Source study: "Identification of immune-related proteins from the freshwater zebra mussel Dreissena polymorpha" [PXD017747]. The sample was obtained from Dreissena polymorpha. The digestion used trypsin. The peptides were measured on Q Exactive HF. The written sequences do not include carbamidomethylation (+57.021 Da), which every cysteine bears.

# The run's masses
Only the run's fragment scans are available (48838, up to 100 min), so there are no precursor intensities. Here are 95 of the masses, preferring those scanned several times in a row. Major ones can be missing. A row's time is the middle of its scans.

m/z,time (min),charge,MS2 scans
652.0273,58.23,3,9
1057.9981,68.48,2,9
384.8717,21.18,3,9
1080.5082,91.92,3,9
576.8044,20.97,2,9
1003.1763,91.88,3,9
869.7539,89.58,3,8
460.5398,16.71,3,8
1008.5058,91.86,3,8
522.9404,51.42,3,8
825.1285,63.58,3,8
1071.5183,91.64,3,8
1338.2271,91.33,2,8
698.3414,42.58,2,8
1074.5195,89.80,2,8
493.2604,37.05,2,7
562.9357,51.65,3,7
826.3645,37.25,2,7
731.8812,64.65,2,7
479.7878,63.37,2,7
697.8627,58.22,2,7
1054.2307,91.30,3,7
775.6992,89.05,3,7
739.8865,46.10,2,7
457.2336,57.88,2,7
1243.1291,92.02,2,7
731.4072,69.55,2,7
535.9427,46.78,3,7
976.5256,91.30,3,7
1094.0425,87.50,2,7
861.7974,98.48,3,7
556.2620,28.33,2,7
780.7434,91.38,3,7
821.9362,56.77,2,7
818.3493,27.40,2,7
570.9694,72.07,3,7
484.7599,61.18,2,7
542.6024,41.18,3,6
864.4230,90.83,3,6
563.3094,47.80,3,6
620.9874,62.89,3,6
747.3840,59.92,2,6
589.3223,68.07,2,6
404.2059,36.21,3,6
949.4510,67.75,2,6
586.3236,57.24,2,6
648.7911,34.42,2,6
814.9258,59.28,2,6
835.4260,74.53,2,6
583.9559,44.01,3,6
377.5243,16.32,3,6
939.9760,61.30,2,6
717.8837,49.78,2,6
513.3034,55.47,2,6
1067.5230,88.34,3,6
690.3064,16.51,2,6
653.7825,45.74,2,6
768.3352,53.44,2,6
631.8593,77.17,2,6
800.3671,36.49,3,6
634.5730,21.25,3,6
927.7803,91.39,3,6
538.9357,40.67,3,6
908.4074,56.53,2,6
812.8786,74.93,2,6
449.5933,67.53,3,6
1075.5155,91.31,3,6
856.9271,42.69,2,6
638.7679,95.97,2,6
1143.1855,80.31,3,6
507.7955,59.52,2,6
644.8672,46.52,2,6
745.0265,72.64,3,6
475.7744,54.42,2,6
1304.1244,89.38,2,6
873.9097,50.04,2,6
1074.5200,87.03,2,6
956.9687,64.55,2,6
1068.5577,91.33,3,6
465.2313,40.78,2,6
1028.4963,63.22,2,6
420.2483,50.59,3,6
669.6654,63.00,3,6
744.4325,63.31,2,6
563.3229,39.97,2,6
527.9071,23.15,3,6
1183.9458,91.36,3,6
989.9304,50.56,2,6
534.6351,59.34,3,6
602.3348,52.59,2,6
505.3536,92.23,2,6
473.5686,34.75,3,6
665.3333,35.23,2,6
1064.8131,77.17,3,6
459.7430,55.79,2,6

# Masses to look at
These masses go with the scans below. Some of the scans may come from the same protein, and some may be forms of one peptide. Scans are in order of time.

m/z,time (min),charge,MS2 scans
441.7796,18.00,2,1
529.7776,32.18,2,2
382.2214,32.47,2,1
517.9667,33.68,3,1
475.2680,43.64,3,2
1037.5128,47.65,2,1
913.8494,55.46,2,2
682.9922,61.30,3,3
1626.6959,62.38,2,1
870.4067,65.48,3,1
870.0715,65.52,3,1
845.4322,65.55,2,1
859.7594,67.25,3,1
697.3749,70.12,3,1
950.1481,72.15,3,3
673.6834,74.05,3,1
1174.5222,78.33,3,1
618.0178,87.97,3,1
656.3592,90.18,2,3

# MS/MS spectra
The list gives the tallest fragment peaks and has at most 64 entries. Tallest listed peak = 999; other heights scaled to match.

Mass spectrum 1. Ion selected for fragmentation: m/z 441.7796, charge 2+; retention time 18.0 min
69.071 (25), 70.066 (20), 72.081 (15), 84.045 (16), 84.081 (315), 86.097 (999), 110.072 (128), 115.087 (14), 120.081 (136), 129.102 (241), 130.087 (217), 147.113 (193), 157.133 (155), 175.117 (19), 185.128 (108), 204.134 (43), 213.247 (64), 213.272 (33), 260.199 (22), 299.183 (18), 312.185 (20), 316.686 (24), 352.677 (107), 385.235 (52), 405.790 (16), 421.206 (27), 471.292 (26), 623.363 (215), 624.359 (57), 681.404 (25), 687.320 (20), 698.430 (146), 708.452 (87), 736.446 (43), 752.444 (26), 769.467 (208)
Peptide: IAARPNIK (confidence 95%)
Protein: glutathione transferase (DPMN_049577, A0A9D4CEL0)
Peak annotations: {"147.113": "y1 +K", "260.199": "y2 +I", "471.292": "y4 +PN", "698.430": "y6 +AR", "769.467": "y7 +A", "385.235": "y7++", "185.128": "b2 +IA", "623.363": "b6", "312.185": "b6++", "736.446": "b7 +I", "129.102": "y1-H2O", "130.087": "y1-NH3", "681.404": "y6-NH3", "752.444": "y7-NH3", "157.133": "a2", "708.452": "a7", "299.183": "internal-AAR", "70.066": "imm P", "84.081": "imm K-NH3", "86.097": "imm L/I"}

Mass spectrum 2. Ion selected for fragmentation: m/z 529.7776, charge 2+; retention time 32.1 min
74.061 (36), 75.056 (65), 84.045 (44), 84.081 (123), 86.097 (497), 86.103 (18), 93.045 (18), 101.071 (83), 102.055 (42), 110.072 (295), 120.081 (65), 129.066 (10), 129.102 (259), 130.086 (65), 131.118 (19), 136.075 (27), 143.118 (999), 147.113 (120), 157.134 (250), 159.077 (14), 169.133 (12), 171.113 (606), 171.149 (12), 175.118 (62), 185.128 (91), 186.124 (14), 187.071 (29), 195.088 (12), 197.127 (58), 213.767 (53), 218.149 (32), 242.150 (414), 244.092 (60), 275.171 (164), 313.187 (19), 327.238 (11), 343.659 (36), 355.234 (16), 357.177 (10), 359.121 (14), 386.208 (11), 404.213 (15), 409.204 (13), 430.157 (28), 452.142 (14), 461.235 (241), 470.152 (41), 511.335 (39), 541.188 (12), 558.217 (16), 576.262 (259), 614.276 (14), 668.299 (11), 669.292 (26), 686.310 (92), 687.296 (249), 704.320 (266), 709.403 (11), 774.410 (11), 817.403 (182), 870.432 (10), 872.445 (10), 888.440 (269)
Peptide: GIALQDGEGAK (confidence 99%)
Protein: Profilin (DPMN_048050, A0A9D4I3M4)
Peak annotations: {"147.113": "y1 +K", "218.149": "y2 +A", "275.171": "y3 +G", "404.213": "y4 +E", "461.235": "y5 +G", "576.262": "y6 +D", "704.320": "y7 +Q", "817.403": "y8 +L", "409.204": "y8++", "888.440": "y9 +A", "171.113": "b2 +GI", "242.150": "b3 +A", "355.234": "b4 +L", "129.102": "y1-H2O", "130.086": "y1-NH3", "686.310": "y7-H2O", "687.296": "y7-NH3", "343.659": "y7-H2O++", "870.432": "y9-H2O", "143.118": "a2", "327.238": "a4", "129.066": "internal-GA", "157.134": "internal-IA-CO", "159.077": "internal-GE-CO", "185.128": "internal-IA", "187.071": "internal-GE", "244.092": "internal-QD", "313.187": "internal-ALQ", "357.177": "internal-LQD", "359.121": "internal-DGEG", "430.157": "internal-QDGE", "84.045": "imm E-H2O", "84.081": "imm K-NH3", "86.097": "imm L/I", "101.071": "imm Q", "102.055": "imm E"}

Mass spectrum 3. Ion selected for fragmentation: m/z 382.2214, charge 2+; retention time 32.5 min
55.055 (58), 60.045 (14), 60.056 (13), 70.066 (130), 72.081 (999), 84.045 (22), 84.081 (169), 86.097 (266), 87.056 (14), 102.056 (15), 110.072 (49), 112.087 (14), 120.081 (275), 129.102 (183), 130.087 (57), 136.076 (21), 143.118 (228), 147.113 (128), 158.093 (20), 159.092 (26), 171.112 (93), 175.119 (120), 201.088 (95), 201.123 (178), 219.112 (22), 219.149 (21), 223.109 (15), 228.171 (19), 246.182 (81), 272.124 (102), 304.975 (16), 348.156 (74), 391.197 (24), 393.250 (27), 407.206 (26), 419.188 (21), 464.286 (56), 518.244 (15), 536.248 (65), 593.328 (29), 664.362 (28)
Peptide: VAEAFVK (confidence 99%)
Protein: Glycerol-3-phosphate dehydrogenase [NAD(+)] (DPMN_078479, A0A9D4BQ97)
Peak annotations: {"147.113": "y1 +K", "246.182": "y2 +V", "393.250": "y3 +F", "464.286": "y4 +A", "593.328": "y5 +E", "664.362": "y6 +A", "171.112": "b2 +VA", "129.102": "y1-H2O", "130.087": "y1-NH3", "228.171": "y2-H2O", "143.118": "a2", "201.088": "internal-AE", "219.112": "internal-AF", "272.124": "internal-AEA", "348.156": "internal-EAF", "72.081": "imm V", "84.045": "imm E-H2O", "84.081": "imm K-NH3", "102.056": "imm E", "120.081": "imm F"}

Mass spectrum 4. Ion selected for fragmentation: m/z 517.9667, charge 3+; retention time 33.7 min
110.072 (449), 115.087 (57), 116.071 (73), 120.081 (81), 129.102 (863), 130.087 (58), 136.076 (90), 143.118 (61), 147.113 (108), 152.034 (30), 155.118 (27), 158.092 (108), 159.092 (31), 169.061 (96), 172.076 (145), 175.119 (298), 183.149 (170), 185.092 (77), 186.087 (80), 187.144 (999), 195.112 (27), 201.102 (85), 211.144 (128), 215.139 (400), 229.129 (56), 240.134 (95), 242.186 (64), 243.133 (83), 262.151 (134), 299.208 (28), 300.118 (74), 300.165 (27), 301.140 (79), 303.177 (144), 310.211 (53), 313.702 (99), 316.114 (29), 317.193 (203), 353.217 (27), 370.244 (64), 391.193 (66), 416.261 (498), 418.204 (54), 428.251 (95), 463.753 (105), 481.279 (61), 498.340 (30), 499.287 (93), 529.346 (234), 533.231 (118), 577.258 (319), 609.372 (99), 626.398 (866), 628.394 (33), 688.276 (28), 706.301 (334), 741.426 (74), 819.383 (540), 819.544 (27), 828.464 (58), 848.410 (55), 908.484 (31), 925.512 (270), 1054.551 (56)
Peptide: KAGLKEPSDPLVAAR (confidence 99%)
Protein: glutathione transferase (DPMN_049577, A0A9D4CEL0)
Peak annotations: {"175.119": "y1 +R", "317.193": "y3 +AA", "416.261": "y4 +V", "529.346": "y5 +L", "626.398": "y6 +P", "313.702": "y6++", "741.426": "y7 +D", "828.464": "y8 +S", "925.512": "y9 +P", "1054.551": "y10 +E", "370.244": "b4", "498.340": "b5 +K", "463.753": "b9++", "158.092": "y1-NH3", "229.129": "y2-NH3", "300.165": "y3-NH3", "240.134": "b3-NH3", "120.081": "b3-H2O++", "353.217": "b4-NH3", "609.372": "b6-H2O", "908.484": "b9-H2O", "299.208": "internal-GLK", "300.118": "internal-PSD", "310.211": "internal-PLV", "428.251": "internal-GLKE"}
Probable second peptide in the scan: TLLEGEESR [z=2] - b2 215.139, y2 262.151, y3 391.193, y5 577.258, y6 706.301, y7 819.383

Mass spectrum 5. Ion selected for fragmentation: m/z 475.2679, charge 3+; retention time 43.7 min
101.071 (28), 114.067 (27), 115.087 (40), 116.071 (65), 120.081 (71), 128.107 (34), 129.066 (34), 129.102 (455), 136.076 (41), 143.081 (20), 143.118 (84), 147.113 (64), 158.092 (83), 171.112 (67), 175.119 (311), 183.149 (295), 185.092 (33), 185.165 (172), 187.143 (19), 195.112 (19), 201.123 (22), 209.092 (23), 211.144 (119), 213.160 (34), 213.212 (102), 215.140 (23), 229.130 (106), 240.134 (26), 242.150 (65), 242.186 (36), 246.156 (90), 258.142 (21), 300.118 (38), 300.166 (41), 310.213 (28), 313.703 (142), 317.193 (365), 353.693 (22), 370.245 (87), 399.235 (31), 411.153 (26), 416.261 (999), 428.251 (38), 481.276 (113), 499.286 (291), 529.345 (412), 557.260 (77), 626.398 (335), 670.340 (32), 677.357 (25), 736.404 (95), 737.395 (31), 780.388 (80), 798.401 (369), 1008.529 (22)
Against scan 4, this peptide measures about 128.10 Da lighter. Recurring here: scan 4's y1, y3, y4, y5, y6 and y6++. Moved by the same mass: that scan's b4 to 242.150 (b3 here), b5 to 370.245 (b4 here).
Peptide: AGLKEPSDPLVAAR (confidence 99%)
Protein: glutathione transferase (DPMN_049577, A0A9D4CEL0)
Peak annotations: {"175.119": "y1 +R", "246.156": "y2 +A", "317.193": "y3 +A", "416.261": "y4 +V", "529.345": "y5 +L", "626.398": "y6 +P", "313.703": "y6++", "129.066": "b2 +AG", "242.150": "b3 +L", "370.245": "b4 +K", "499.286": "b5 +E", "798.401": "b8 +PSD", "1008.529": "b10 +PL", "158.092": "y1-NH3", "229.130": "y2-NH3", "300.166": "y3-NH3", "399.235": "y4-NH3", "481.276": "b5-H2O", "780.388": "b8-H2O", "101.071": "a2", "115.087": "internal-AA-CO", "143.081": "internal-AA", "143.118": "internal-GL-CO", "171.112": "internal-GL", "183.149": "internal-PL-CO", "185.092": "internal-PS", "185.165": "internal-LV-CO", "211.144": "internal-PL", "213.160": "internal-LV", "242.186": "internal-LK", "300.118": "internal-PSD", "310.213": "internal-PLV", "428.251": "internal-GLKE"}

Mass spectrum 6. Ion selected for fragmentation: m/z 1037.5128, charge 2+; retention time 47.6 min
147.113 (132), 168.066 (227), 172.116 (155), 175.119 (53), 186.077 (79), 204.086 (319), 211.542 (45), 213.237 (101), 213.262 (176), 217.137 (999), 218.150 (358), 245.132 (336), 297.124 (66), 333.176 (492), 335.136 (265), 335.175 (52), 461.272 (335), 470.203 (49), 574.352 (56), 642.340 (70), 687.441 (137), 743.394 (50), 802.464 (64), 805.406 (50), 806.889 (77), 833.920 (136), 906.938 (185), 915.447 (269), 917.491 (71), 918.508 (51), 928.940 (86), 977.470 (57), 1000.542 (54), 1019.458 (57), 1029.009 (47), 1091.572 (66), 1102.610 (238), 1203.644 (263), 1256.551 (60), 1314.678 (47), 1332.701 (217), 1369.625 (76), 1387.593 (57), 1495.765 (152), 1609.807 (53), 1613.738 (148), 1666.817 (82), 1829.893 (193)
Peptide: MIYGNYETGKDDLIKDAK (confidence 99%)
Protein: glutathione transferase (DPMN_049577, A0A9D4CEL0)
Peak annotations: {"147.113": "y1 +K", "218.150": "y2 +A", "333.176": "y3 +D", "461.272": "y4 +K", "574.352": "y5 +I", "687.441": "y6 +L", "802.464": "y7 +D", "917.491": "y8 +D", "1102.610": "y10 +GK", "1203.644": "y11 +T", "1332.701": "y12 +E", "1495.765": "y13 +Y", "1609.807": "y14 +N", "805.406": "y14++", "1666.817": "y15 +G", "833.920": "y15++", "1829.893": "y16 +Y", "915.447": "y16++", "245.132": "b2 +MI", "1387.593": "b12", "1613.738": "b14 +LI", "928.940": "b16++ +KD", "1314.678": "y12-H2O", "906.938": "y16-NH3++", "217.137": "a2", "1029.009": "parent-NH3++", "335.136": "internal-YGN"}

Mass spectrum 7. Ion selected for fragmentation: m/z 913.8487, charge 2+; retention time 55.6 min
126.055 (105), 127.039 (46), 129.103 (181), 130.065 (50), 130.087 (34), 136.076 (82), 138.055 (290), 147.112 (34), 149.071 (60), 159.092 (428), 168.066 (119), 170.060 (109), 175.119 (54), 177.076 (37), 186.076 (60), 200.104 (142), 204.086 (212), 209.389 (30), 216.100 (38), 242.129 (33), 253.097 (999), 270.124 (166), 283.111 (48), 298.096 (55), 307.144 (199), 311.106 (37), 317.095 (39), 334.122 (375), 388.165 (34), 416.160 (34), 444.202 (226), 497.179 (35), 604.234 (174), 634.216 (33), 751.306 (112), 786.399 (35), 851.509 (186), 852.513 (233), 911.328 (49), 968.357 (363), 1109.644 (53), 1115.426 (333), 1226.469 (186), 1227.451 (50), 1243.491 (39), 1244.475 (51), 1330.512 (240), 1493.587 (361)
Peptide: WM(+15.99)YSQFGCFCHCK (confidence 99%)
Protein: Sushi domain-containing protein (DPMN_152131, A0A9D4J3L5)
Peak annotations: {"147.112": "y1 +K", "307.144": "y2 +C", "444.202": "y3 +H", "604.234": "y4 +C", "751.306": "y5 +F", "911.328": "y6 +C", "968.357": "y7 +G", "1115.426": "y8 +F", "1243.491": "y9 +Q", "1330.512": "y10 +S", "1493.587": "y11 +Y", "334.122": "b2 +WM(+15.99)", "497.179": "b3 +Y", "129.103": "y1-H2O", "130.087": "y1-NH3", "1226.469": "y9-NH3", "270.124": "b2-CH4SO", "216.100": "internal-SQ", "283.111": "internal-M(+15.99)Y-CO", "298.096": "internal-CH", "311.106": "internal-M(+15.99)Y", "136.076": "imm Y", "159.092": "imm W"}

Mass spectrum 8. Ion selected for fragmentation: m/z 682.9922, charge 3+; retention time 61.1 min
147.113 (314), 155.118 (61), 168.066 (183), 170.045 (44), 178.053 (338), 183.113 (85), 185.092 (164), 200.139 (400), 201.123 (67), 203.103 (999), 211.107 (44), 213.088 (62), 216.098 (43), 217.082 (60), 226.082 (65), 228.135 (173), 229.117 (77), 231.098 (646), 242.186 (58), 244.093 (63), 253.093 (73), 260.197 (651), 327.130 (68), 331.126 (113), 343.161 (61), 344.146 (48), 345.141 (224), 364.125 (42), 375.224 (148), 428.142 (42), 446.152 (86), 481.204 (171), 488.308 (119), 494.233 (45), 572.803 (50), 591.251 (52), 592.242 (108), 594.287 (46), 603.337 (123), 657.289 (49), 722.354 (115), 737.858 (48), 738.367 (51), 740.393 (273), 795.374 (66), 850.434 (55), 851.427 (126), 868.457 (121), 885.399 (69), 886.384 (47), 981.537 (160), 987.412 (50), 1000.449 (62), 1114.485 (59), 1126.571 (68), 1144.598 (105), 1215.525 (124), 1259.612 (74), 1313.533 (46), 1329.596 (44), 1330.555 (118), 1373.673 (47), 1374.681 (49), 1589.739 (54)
Peptide: TENLDTNDYLQHDIDLK (confidence 99%)
Protein: Sushi domain-containing protein (DPMN_152131, A0A9D4J3L5)
Peak annotations: {"147.113": "y1 +K", "260.197": "y2 +L", "375.224": "y3 +D", "488.308": "y4 +I", "603.337": "y5 +D", "740.393": "y6 +H", "868.457": "y7 +Q", "981.537": "y8 +L", "1144.598": "y9 +Y", "572.803": "y9++", "1373.673": "y11 +ND", "737.858": "y12++ +T", "1589.739": "y13 +D", "795.374": "y13++", "231.098": "b2 +TE", "345.141": "b3 +N", "242.186": "y2-H2O", "850.434": "y7-H2O", "851.427": "y7-NH3", "213.088": "b2-H2O", "327.130": "b3-H2O", "203.103": "a2", "200.139": "internal-NL-CO", "201.123": "internal-LD-CO", "216.098": "internal-TN", "217.082": "internal-DT", "226.082": "internal-EN-H2O", "228.135": "internal-NL", "229.117": "internal-LD", "244.093": "internal-EN", "253.093": "internal-HD", "331.126": "internal-DTN", "343.161": "internal-NLD", "344.146": "internal-DID", "446.152": "internal-DTND", "481.204": "internal-HDID", "494.233": "internal-LQHD", "738.367": "y12++ isotope", "1374.681": "y11 isotope"}

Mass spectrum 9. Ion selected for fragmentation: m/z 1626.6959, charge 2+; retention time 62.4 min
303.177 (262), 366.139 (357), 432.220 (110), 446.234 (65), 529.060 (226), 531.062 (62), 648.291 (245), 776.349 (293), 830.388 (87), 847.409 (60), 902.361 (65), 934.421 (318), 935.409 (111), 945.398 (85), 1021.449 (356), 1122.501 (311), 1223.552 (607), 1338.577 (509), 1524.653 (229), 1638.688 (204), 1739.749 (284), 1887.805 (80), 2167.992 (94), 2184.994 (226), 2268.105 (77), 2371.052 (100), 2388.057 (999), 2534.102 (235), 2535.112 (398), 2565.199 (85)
Peptide: unassigned

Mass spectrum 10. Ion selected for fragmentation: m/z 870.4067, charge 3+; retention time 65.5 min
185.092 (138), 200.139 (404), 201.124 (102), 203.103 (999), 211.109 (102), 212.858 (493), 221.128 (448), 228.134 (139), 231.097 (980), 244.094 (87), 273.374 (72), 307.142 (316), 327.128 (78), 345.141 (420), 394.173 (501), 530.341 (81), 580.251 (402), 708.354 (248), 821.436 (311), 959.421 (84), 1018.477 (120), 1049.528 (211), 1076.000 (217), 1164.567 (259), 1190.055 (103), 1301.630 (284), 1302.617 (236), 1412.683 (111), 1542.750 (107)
Peptide: TENLDTNDYLQHDIDLKWSCK with an M+1 precursor (confidence 99%)
Protein: Sushi domain-containing protein (DPMN_152131, A0A9D4J3L5)
Peak annotations: {"307.142": "y2 +CK", "394.173": "y3 +S", "580.251": "y4 +W", "708.354": "y5 +K", "821.436": "y6 +L", "1049.528": "y8 +ID", "1164.567": "y9 +D", "1301.630": "y10 +H", "1542.750": "y12 +LQ", "1018.477": "y16++", "1076.000": "y17++ +D", "231.097": "b2 +TE", "345.141": "b3 +N", "1412.683": "y11-NH3", "327.128": "b3-H2O", "203.103": "a2", "200.139": "internal-NL-CO", "228.134": "internal-NL", "244.094": "internal-EN"}

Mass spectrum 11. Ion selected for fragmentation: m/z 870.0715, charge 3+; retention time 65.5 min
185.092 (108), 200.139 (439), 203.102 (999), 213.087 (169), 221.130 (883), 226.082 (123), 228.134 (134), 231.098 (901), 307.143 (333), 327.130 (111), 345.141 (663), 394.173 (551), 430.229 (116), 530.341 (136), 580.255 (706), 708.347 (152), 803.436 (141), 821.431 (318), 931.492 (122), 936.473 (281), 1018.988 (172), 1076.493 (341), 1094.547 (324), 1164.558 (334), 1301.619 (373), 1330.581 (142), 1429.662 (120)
Relative to scan 8, the neutral mass is about 561.24 Da heavier. The peaks in common include scan 8's b2 and b3. Shifted by that mass: scan 8's y1 to 708.347 (y5 here), y2 to 821.431 (y6 here), y3 to 936.473 (y7 here), y5 to 1164.558 (y9 here), y6 to 1301.619 (y10 here).
Peptide: TENLDTNDYLQHDIDLKWSCK (confidence 99%)
Protein: Sushi domain-containing protein (DPMN_152131, A0A9D4J3L5)
Peak annotations: {"307.143": "y2 +CK", "394.173": "y3 +S", "580.255": "y4 +W", "708.347": "y5 +K", "821.431": "y6 +L", "936.473": "y7 +D", "1164.558": "y9 +DI", "1301.619": "y10 +H", "1429.662": "y11 +Q", "231.098": "b2 +TE", "345.141": "b3 +N", "803.436": "y6-H2O", "213.087": "b2-H2O", "327.130": "b3-H2O", "203.102": "a2", "200.139": "internal-NL-CO", "228.134": "internal-NL"}

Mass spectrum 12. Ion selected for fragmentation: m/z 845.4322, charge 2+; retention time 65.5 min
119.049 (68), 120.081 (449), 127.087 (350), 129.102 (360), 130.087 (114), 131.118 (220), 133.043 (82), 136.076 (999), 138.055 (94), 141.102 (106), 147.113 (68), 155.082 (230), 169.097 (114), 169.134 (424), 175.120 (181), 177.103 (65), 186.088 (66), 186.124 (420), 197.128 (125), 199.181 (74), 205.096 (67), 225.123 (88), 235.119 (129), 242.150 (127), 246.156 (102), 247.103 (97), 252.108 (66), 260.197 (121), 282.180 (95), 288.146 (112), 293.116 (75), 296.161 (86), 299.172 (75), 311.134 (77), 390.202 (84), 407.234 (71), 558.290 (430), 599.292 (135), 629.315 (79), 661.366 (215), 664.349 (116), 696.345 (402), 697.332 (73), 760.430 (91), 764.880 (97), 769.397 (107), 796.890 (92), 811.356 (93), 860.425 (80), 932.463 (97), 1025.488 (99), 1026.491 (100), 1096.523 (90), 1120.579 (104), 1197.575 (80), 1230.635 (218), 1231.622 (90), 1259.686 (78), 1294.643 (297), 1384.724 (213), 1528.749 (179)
Peptide: LQGPPTAEEVNFM(+15.99)LK (confidence 99%)
Protein: Glycerol-3-phosphate dehydrogenase [NAD(+)] (DPMN_078479, A0A9D4BQ97)
Peak annotations: {"147.113": "y1 +K", "260.197": "y2 +L", "407.234": "y3 +M(+15.99)", "1025.488": "y8", "1096.523": "y9 +A", "1197.575": "y10 +T", "599.292": "y10++", "1294.643": "y11 +P", "696.345": "y12++ +P", "242.150": "b2 +LQ", "299.172": "b3 +G", "129.102": "y1-H2O", "130.087": "y1-NH3", "390.202": "y3-NH3", "1230.635": "y11-CH4SO", "664.349": "y12-CH4SO++", "225.123": "b2-NH3", "296.161": "internal-PPT", "120.081": "imm F", "1026.491": "y8 isotope"}

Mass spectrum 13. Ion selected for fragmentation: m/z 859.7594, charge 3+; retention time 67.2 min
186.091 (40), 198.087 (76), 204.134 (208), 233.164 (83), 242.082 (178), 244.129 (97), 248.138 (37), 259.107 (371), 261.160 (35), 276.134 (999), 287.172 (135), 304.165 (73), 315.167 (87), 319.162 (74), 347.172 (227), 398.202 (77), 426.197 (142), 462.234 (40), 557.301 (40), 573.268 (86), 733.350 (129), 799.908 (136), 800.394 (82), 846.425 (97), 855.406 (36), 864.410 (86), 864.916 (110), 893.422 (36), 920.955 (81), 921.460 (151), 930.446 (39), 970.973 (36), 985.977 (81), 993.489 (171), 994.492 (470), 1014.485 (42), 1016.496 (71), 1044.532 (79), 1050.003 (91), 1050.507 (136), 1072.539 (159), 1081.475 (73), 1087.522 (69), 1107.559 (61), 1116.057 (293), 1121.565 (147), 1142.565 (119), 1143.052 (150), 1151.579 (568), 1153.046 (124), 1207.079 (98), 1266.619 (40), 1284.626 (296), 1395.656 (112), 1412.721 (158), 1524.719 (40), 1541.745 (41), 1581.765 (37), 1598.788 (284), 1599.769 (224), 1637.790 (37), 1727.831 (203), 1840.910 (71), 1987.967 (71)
Peptide: FQASGVFLEGEKYQFLREEDGK (confidence 99%)
Protein: Profilin (DPMN_048050, A0A9D4I3M4)
Peak annotations: {"204.134": "y2 +GK", "319.162": "y3 +D", "733.350": "y6 +REE", "846.425": "y7 +L", "993.489": "y8 +F", "1121.565": "y9 +Q", "1284.626": "y10 +Y", "1412.721": "y11 +K", "1541.745": "y12 +E", "1598.788": "y13 +G", "799.908": "y13++", "1727.831": "y14 +E", "864.410": "y14++", "1840.910": "y15 +L", "920.955": "y15++", "1987.967": "y16 +F", "994.492": "y16++", "1072.539": "y18++ +GV", "1116.057": "y19++ +S", "1151.579": "y20++ +A", "276.134": "b2 +FQ", "347.172": "b3 +A", "1266.619": "y10-H2O", "1524.719": "y12-NH3", "1581.765": "y13-NH3", "855.406": "y14-H2O++", "985.977": "y16-NH3++", "1107.559": "y19-NH3++", "1142.565": "y20-H2O++", "1143.052": "y20-NH3++", "259.107": "b2-NH3", "573.268": "b6-NH3", "1207.079": "b21-H2O++", "248.138": "a2", "233.164": "internal-FL-CO", "244.129": "internal-SGV", "261.160": "internal-FL", "304.165": "internal-GVF", "315.167": "internal-GEK", "864.916": "y14++ isotope", "921.460": "y15++ isotope"}

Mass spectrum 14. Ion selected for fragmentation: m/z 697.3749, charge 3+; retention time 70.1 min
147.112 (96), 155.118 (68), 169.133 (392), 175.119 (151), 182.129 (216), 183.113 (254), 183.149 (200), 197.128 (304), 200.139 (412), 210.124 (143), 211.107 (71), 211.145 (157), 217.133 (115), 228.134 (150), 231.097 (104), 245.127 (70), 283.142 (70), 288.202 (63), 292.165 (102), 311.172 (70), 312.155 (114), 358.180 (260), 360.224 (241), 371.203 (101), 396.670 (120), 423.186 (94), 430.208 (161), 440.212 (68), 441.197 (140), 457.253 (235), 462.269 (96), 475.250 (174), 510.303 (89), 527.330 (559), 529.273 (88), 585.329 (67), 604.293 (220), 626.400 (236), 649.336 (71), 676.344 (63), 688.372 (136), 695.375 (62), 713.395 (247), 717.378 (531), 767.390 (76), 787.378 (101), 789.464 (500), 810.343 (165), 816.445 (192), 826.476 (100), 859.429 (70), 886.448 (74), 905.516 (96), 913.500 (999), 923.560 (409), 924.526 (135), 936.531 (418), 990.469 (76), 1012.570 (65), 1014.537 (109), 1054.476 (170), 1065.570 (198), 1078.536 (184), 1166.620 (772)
Peptide: YKPLM(+15.99)PFGQVPVIEDGGVK (confidence 99%)
Protein: glutathione transferase (DPMN_049577, A0A9D4CEL0)
Peak annotations: {"147.112": "y1 +K", "360.224": "y4 +GGV", "475.250": "y5 +D", "604.293": "y6 +E", "717.378": "y7 +I", "816.445": "y8 +V", "913.500": "y9 +P", "457.253": "y9++", "1012.570": "y10 +V", "292.165": "b2 +YK", "649.336": "b5 +PLM(+15.99)", "1078.536": "b9", "1014.537": "b9-CH4SO", "358.180": "internal-PLM(+15.99)", "430.208": "internal-PFGQ", "529.273": "internal-PFGQV"}

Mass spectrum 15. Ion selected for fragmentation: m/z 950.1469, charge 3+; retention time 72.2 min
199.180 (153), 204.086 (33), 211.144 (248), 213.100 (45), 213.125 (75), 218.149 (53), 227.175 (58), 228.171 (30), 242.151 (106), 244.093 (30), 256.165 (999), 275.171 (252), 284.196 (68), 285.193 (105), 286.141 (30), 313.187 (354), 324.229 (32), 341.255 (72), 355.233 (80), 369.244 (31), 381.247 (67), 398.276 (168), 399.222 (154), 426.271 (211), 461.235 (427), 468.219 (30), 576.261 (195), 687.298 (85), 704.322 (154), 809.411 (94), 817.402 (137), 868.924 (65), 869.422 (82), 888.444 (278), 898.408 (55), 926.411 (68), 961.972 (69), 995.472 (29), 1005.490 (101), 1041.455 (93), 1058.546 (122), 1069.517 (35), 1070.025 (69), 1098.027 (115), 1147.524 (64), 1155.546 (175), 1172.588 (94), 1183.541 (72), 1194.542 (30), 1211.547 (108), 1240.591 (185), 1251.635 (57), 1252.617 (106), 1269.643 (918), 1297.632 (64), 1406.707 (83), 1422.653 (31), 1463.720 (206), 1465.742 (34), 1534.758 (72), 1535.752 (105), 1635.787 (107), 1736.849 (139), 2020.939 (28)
Against scan 2, the neutral mass is about 1789.88 Da heavier. Shared peaks include that scan's y2, y3, y5, y6, y7, y8 and y9.
Peptide: AAIIGLDGGASWTTAGHPNGIALQDGEGAK (confidence 99%)
Protein: Profilin (DPMN_048050, A0A9D4I3M4)
Peak annotations: {"218.149": "y2 +AK", "275.171": "y3 +G", "461.235": "y5 +GE", "576.261": "y6 +D", "704.322": "y7 +Q", "817.402": "y8 +L", "888.444": "y9 +A", "1058.546": "y11 +GI", "1172.588": "y12 +N", "1269.643": "y13 +P", "1406.707": "y14 +H", "1463.720": "y15 +G", "1534.758": "y16 +A", "1736.849": "y18 +TT", "868.924": "y18++", "961.972": "y19++ +W", "1005.490": "y20++ +S", "1069.517": "y22++ +GA", "1098.027": "y23++ +G", "1155.546": "y24++ +D", "1240.591": "y26++ +GL", "256.165": "b3 +AAI", "426.271": "b5 +IG", "687.298": "y7-NH3", "1251.635": "y13-H2O", "1252.617": "y13-NH3", "228.171": "a3", "398.276": "a5", "199.180": "internal-II-CO", "227.175": "internal-II", "242.151": "internal-LQ", "244.093": "internal-QD", "284.196": "internal-IIG", "286.141": "internal-GLD", "313.187": "internal-ALQ", "355.233": "internal-AIIG", "399.222": "internal-IGLD", "869.422": "y18++ isotope", "1070.025": "y22++ isotope", "1535.752": "y16 isotope"}

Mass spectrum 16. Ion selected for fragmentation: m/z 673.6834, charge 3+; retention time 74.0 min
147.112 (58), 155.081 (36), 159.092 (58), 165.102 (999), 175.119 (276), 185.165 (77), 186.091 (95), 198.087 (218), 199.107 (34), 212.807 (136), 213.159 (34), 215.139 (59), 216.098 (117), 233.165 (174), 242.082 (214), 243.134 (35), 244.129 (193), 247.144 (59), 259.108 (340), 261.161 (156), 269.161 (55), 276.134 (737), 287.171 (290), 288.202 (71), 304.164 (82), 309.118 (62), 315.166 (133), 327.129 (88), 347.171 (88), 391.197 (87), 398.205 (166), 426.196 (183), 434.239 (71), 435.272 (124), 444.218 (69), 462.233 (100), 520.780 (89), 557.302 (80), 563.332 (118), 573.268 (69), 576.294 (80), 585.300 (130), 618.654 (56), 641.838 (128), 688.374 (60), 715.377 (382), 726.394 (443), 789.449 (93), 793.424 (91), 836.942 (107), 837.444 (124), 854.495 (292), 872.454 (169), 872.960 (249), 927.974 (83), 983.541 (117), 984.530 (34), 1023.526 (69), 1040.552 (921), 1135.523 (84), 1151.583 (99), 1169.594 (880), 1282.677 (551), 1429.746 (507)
Against scan 13, this peptide measures about 558.23 Da lighter. Shared peaks include scan 13's b2 and b3. Shifted by that mass: scan 13's y6 to 175.119 (y1 here), y7 to 288.202 (y2 here), y8 to 435.272 (y3 here), y9 to 563.332 (y4 here), y10 to 726.394 (y5 here).
Peptide: FQASGVFLEGEKYQFLR (confidence 99%)
Protein: Profilin (DPMN_048050, A0A9D4I3M4)
Peak annotations: {"175.119": "y1 +R", "288.202": "y2 +L", "435.272": "y3 +F", "563.332": "y4 +Q", "726.394": "y5 +Y", "854.495": "y6 +K", "1040.552": "y8 +GE", "520.780": "y8++", "1169.594": "y9 +E", "585.300": "y9++", "1282.677": "y10 +L", "641.838": "y10++", "1429.746": "y11 +F", "715.377": "y11++", "793.424": "y13++ +GV", "836.942": "y14++ +S", "872.454": "y15++ +A", "276.134": "b2 +FQ", "347.171": "b3 +A", "1023.526": "y8-NH3", "1151.583": "y9-H2O", "576.294": "y9-H2O++", "927.974": "y16-NH3++", "259.108": "b2-NH3", "573.268": "b6-NH3", "198.087": "internal-ASG-H2O", "215.139": "internal-LE-CO", "216.098": "internal-ASG", "233.165": "internal-FL-CO", "243.134": "internal-LE", "244.129": "internal-SGV", "247.144": "internal-VF", "261.161": "internal-FL", "304.164": "internal-GVF", "315.166": "internal-GEK", "391.197": "internal-SGVF", "837.444": "y14++ isotope", "872.960": "y15++ isotope"}

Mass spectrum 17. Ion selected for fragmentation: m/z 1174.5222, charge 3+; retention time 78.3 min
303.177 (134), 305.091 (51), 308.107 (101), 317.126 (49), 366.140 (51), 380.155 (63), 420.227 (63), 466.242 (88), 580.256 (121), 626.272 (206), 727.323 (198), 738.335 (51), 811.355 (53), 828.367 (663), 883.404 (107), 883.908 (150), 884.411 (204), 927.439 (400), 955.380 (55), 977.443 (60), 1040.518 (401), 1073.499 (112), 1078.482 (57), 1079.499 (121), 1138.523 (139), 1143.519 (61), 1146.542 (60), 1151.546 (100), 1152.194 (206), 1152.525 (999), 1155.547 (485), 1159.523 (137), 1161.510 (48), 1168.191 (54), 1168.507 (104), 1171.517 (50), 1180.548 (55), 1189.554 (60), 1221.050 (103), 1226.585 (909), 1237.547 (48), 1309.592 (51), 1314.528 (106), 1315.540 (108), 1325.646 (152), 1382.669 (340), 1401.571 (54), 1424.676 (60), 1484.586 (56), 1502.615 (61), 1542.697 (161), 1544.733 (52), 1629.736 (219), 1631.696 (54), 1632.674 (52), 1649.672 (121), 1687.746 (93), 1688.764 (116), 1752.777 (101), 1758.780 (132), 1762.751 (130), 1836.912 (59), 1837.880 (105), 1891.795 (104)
Peptide: FCEAFYHGSSQSTFLESCGVADLVTTCYAGR with an M+1 precursor (confidence 99%)
Protein: Glycerol-3-phosphate dehydrogenase [NAD(+)] (DPMN_078479, A0A9D4BQ97)
Peak annotations: {"303.177": "y3 +AGR", "466.242": "y4 +Y", "626.272": "y5 +C", "727.323": "y6 +T", "828.367": "y7 +T", "927.439": "y8 +V", "1040.518": "y9 +L", "1155.547": "y10 +D", "1226.585": "y11 +A", "1325.646": "y12 +V", "1382.669": "y13 +G", "1542.697": "y14 +C", "1629.736": "y15 +S", "1758.780": "y16 +E", "308.107": "b2 +FC", "955.380": "b7", "1314.528": "b11", "1502.615": "b13 +ST", "1649.672": "b14 +F", "1762.751": "b15 +L", "1891.795": "b16 +E", "1138.523": "y10-NH3", "1159.523": "y21-NH3++", "1484.586": "b13-H2O", "1168.507": "parent-NH3+++", "305.091": "internal-SCG", "317.126": "internal-CGV", "1315.540": "b11 isotope"}

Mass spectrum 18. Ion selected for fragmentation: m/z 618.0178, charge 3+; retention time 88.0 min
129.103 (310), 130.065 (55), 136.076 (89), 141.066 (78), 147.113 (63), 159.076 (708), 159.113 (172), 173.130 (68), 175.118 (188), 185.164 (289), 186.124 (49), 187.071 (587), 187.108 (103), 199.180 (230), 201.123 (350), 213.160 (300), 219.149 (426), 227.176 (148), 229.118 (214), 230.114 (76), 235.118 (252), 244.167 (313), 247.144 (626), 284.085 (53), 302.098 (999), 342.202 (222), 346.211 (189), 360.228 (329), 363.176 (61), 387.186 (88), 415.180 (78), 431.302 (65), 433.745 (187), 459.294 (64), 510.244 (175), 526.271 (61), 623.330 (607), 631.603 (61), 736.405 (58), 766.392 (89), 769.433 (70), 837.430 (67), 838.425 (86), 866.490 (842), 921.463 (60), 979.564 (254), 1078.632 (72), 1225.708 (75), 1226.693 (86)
Peptide: DADILVFVIPHQFLPK (confidence 99%)
Protein: Glycerol-3-phosphate dehydrogenase [NAD(+)] (DPMN_078479, A0A9D4BQ97)
Peak annotations: {"147.113": "y1 +K", "244.167": "y2 +P", "769.433": "y6", "866.490": "y7 +P", "433.745": "y7++", "979.564": "y8 +I", "1078.632": "y9 +V", "1225.708": "y10 +F", "187.071": "b2 +DA", "302.098": "b3 +D", "415.180": "b4 +I", "129.103": "y1-H2O", "284.085": "b3-H2O", "159.076": "a2", "387.186": "a4", "185.164": "internal-LV-CO", "199.180": "internal-IL-CO", "201.123": "internal-DI-CO", "213.160": "internal-LV", "219.149": "internal-VF-CO", "227.176": "internal-IL", "229.118": "internal-DI", "235.118": "internal-PH", "247.144": "internal-VF", "342.202": "internal-DIL", "346.211": "internal-VFV", "360.228": "internal-LVF", "363.176": "internal-PHQ", "459.294": "internal-LVFV", "510.244": "internal-PHQF", "623.330": "internal-PHQFL"}

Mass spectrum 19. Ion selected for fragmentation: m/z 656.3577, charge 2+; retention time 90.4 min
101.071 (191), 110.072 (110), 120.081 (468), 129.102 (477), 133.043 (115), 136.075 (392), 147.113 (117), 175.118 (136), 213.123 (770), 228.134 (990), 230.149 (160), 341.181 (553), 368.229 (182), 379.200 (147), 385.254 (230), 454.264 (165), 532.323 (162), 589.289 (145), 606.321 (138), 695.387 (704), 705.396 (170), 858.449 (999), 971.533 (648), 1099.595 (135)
Peptide: (+42.01)-AVQLYYFPIR (confidence 99%)
Protein: glutathione transferase (DPMN_049577, A0A9D4CEL0)
Peak annotations: {"175.118": "y1 +R", "385.254": "y3 +PI", "532.323": "y4 +F", "695.387": "y5 +Y", "858.449": "y6 +Y", "971.533": "y7 +L", "1099.595": "y8 +Q", "213.123": "b2 +(+42.01)-AV", "341.181": "b3 +Q", "454.264": "b4 +L", "368.229": "y3-NH3", "228.134": "internal-VQ", "101.071": "imm Q", "120.081": "imm F", "136.075": "imm Y"}

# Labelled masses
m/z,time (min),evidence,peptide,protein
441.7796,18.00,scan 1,IAARPNIK,glutathione transferase (A0A9D4CEL0)
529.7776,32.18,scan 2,GIALQDGEGAK,Profilin (A0A9D4I3M4)
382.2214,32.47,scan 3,VAEAFVK,Glycerol-3-phosphate dehydrogenase [NAD(+)] (A0A9D4BQ97)
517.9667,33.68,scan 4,KAGLKEPSDPLVAAR,glutathione transferase (A0A9D4CEL0)
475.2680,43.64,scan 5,AGLKEPSDPLVAAR,glutathione transferase (A0A9D4CEL0)
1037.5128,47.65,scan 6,MIYGNYETGKDDLIKDAK,glutathione transferase (A0A9D4CEL0)
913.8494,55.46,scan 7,WM(+15.99)YSQFGCFCHCK,Sushi domain-containing protein (A0A9D4J3L5)
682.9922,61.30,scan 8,TENLDTNDYLQHDIDLK,Sushi domain-containing protein (A0A9D4J3L5)
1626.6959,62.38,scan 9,unknown,-
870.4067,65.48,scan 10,TENLDTNDYLQHDIDLKWSCK with an M+1 precursor,Sushi domain-containing protein (A0A9D4J3L5)
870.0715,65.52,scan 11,TENLDTNDYLQHDIDLKWSCK,Sushi domain-containing protein (A0A9D4J3L5)
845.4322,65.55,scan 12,LQGPPTAEEVNFM(+15.99)LK,Glycerol-3-phosphate dehydrogenase [NAD(+)] (A0A9D4BQ97)
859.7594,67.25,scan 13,FQASGVFLEGEKYQFLREEDGK,Profilin (A0A9D4I3M4)
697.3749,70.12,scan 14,YKPLM(+15.99)PFGQVPVIEDGGVK,glutathione transferase (A0A9D4CEL0)
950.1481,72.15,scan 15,AAIIGLDGGASWTTAGHPNGIALQDGEGAK,Profilin (A0A9D4I3M4)
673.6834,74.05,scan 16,FQASGVFLEGEKYQFLR,Profilin (A0A9D4I3M4)
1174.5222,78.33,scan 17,FCEAFYHGSSQSTFLESCGVADLVTTCYAGR with an M+1 precursor,Glycerol-3-phosphate dehydrogenase [NAD(+)] (A0A9D4BQ97)
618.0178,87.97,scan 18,DADILVFVIPHQFLPK,Glycerol-3-phosphate dehydrogenase [NAD(+)] (A0A9D4BQ97)
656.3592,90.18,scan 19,(+42.01)-AVQLYYFPIR,glutathione transferase (A0A9D4CEL0)

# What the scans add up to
- Scans 1, 4, 5, 6, 14 and 19: 6 peptides of glutathione transferase (DPMN_049577, A0A9D4CEL0). These scans cover residues 170-179, 209-227, 241-255, 273-290 and 347-354 of its 373 residues.
- Scans 2, 13, 15 and 16: 4 peptides of Profilin (DPMN_048050, A0A9D4I3M4). These scans cover residues 21-50 and 63-84 of its 135 residues.
- Scans 3, 12, 17 and 18: 4 peptides of Glycerol-3-phosphate dehydrogenase [NAD(+)] (DPMN_078479, A0A9D4BQ97). These scans cover residues 86-101, 240-270, 274-280 and 298-312 of its 350 residues.
- Scans 7, 8, 10 and 11: 3 peptides of Sushi domain-containing protein (DPMN_152131, A0A9D4J3L5). These scans cover residues 171-183 and 193-213 of its 333 residues.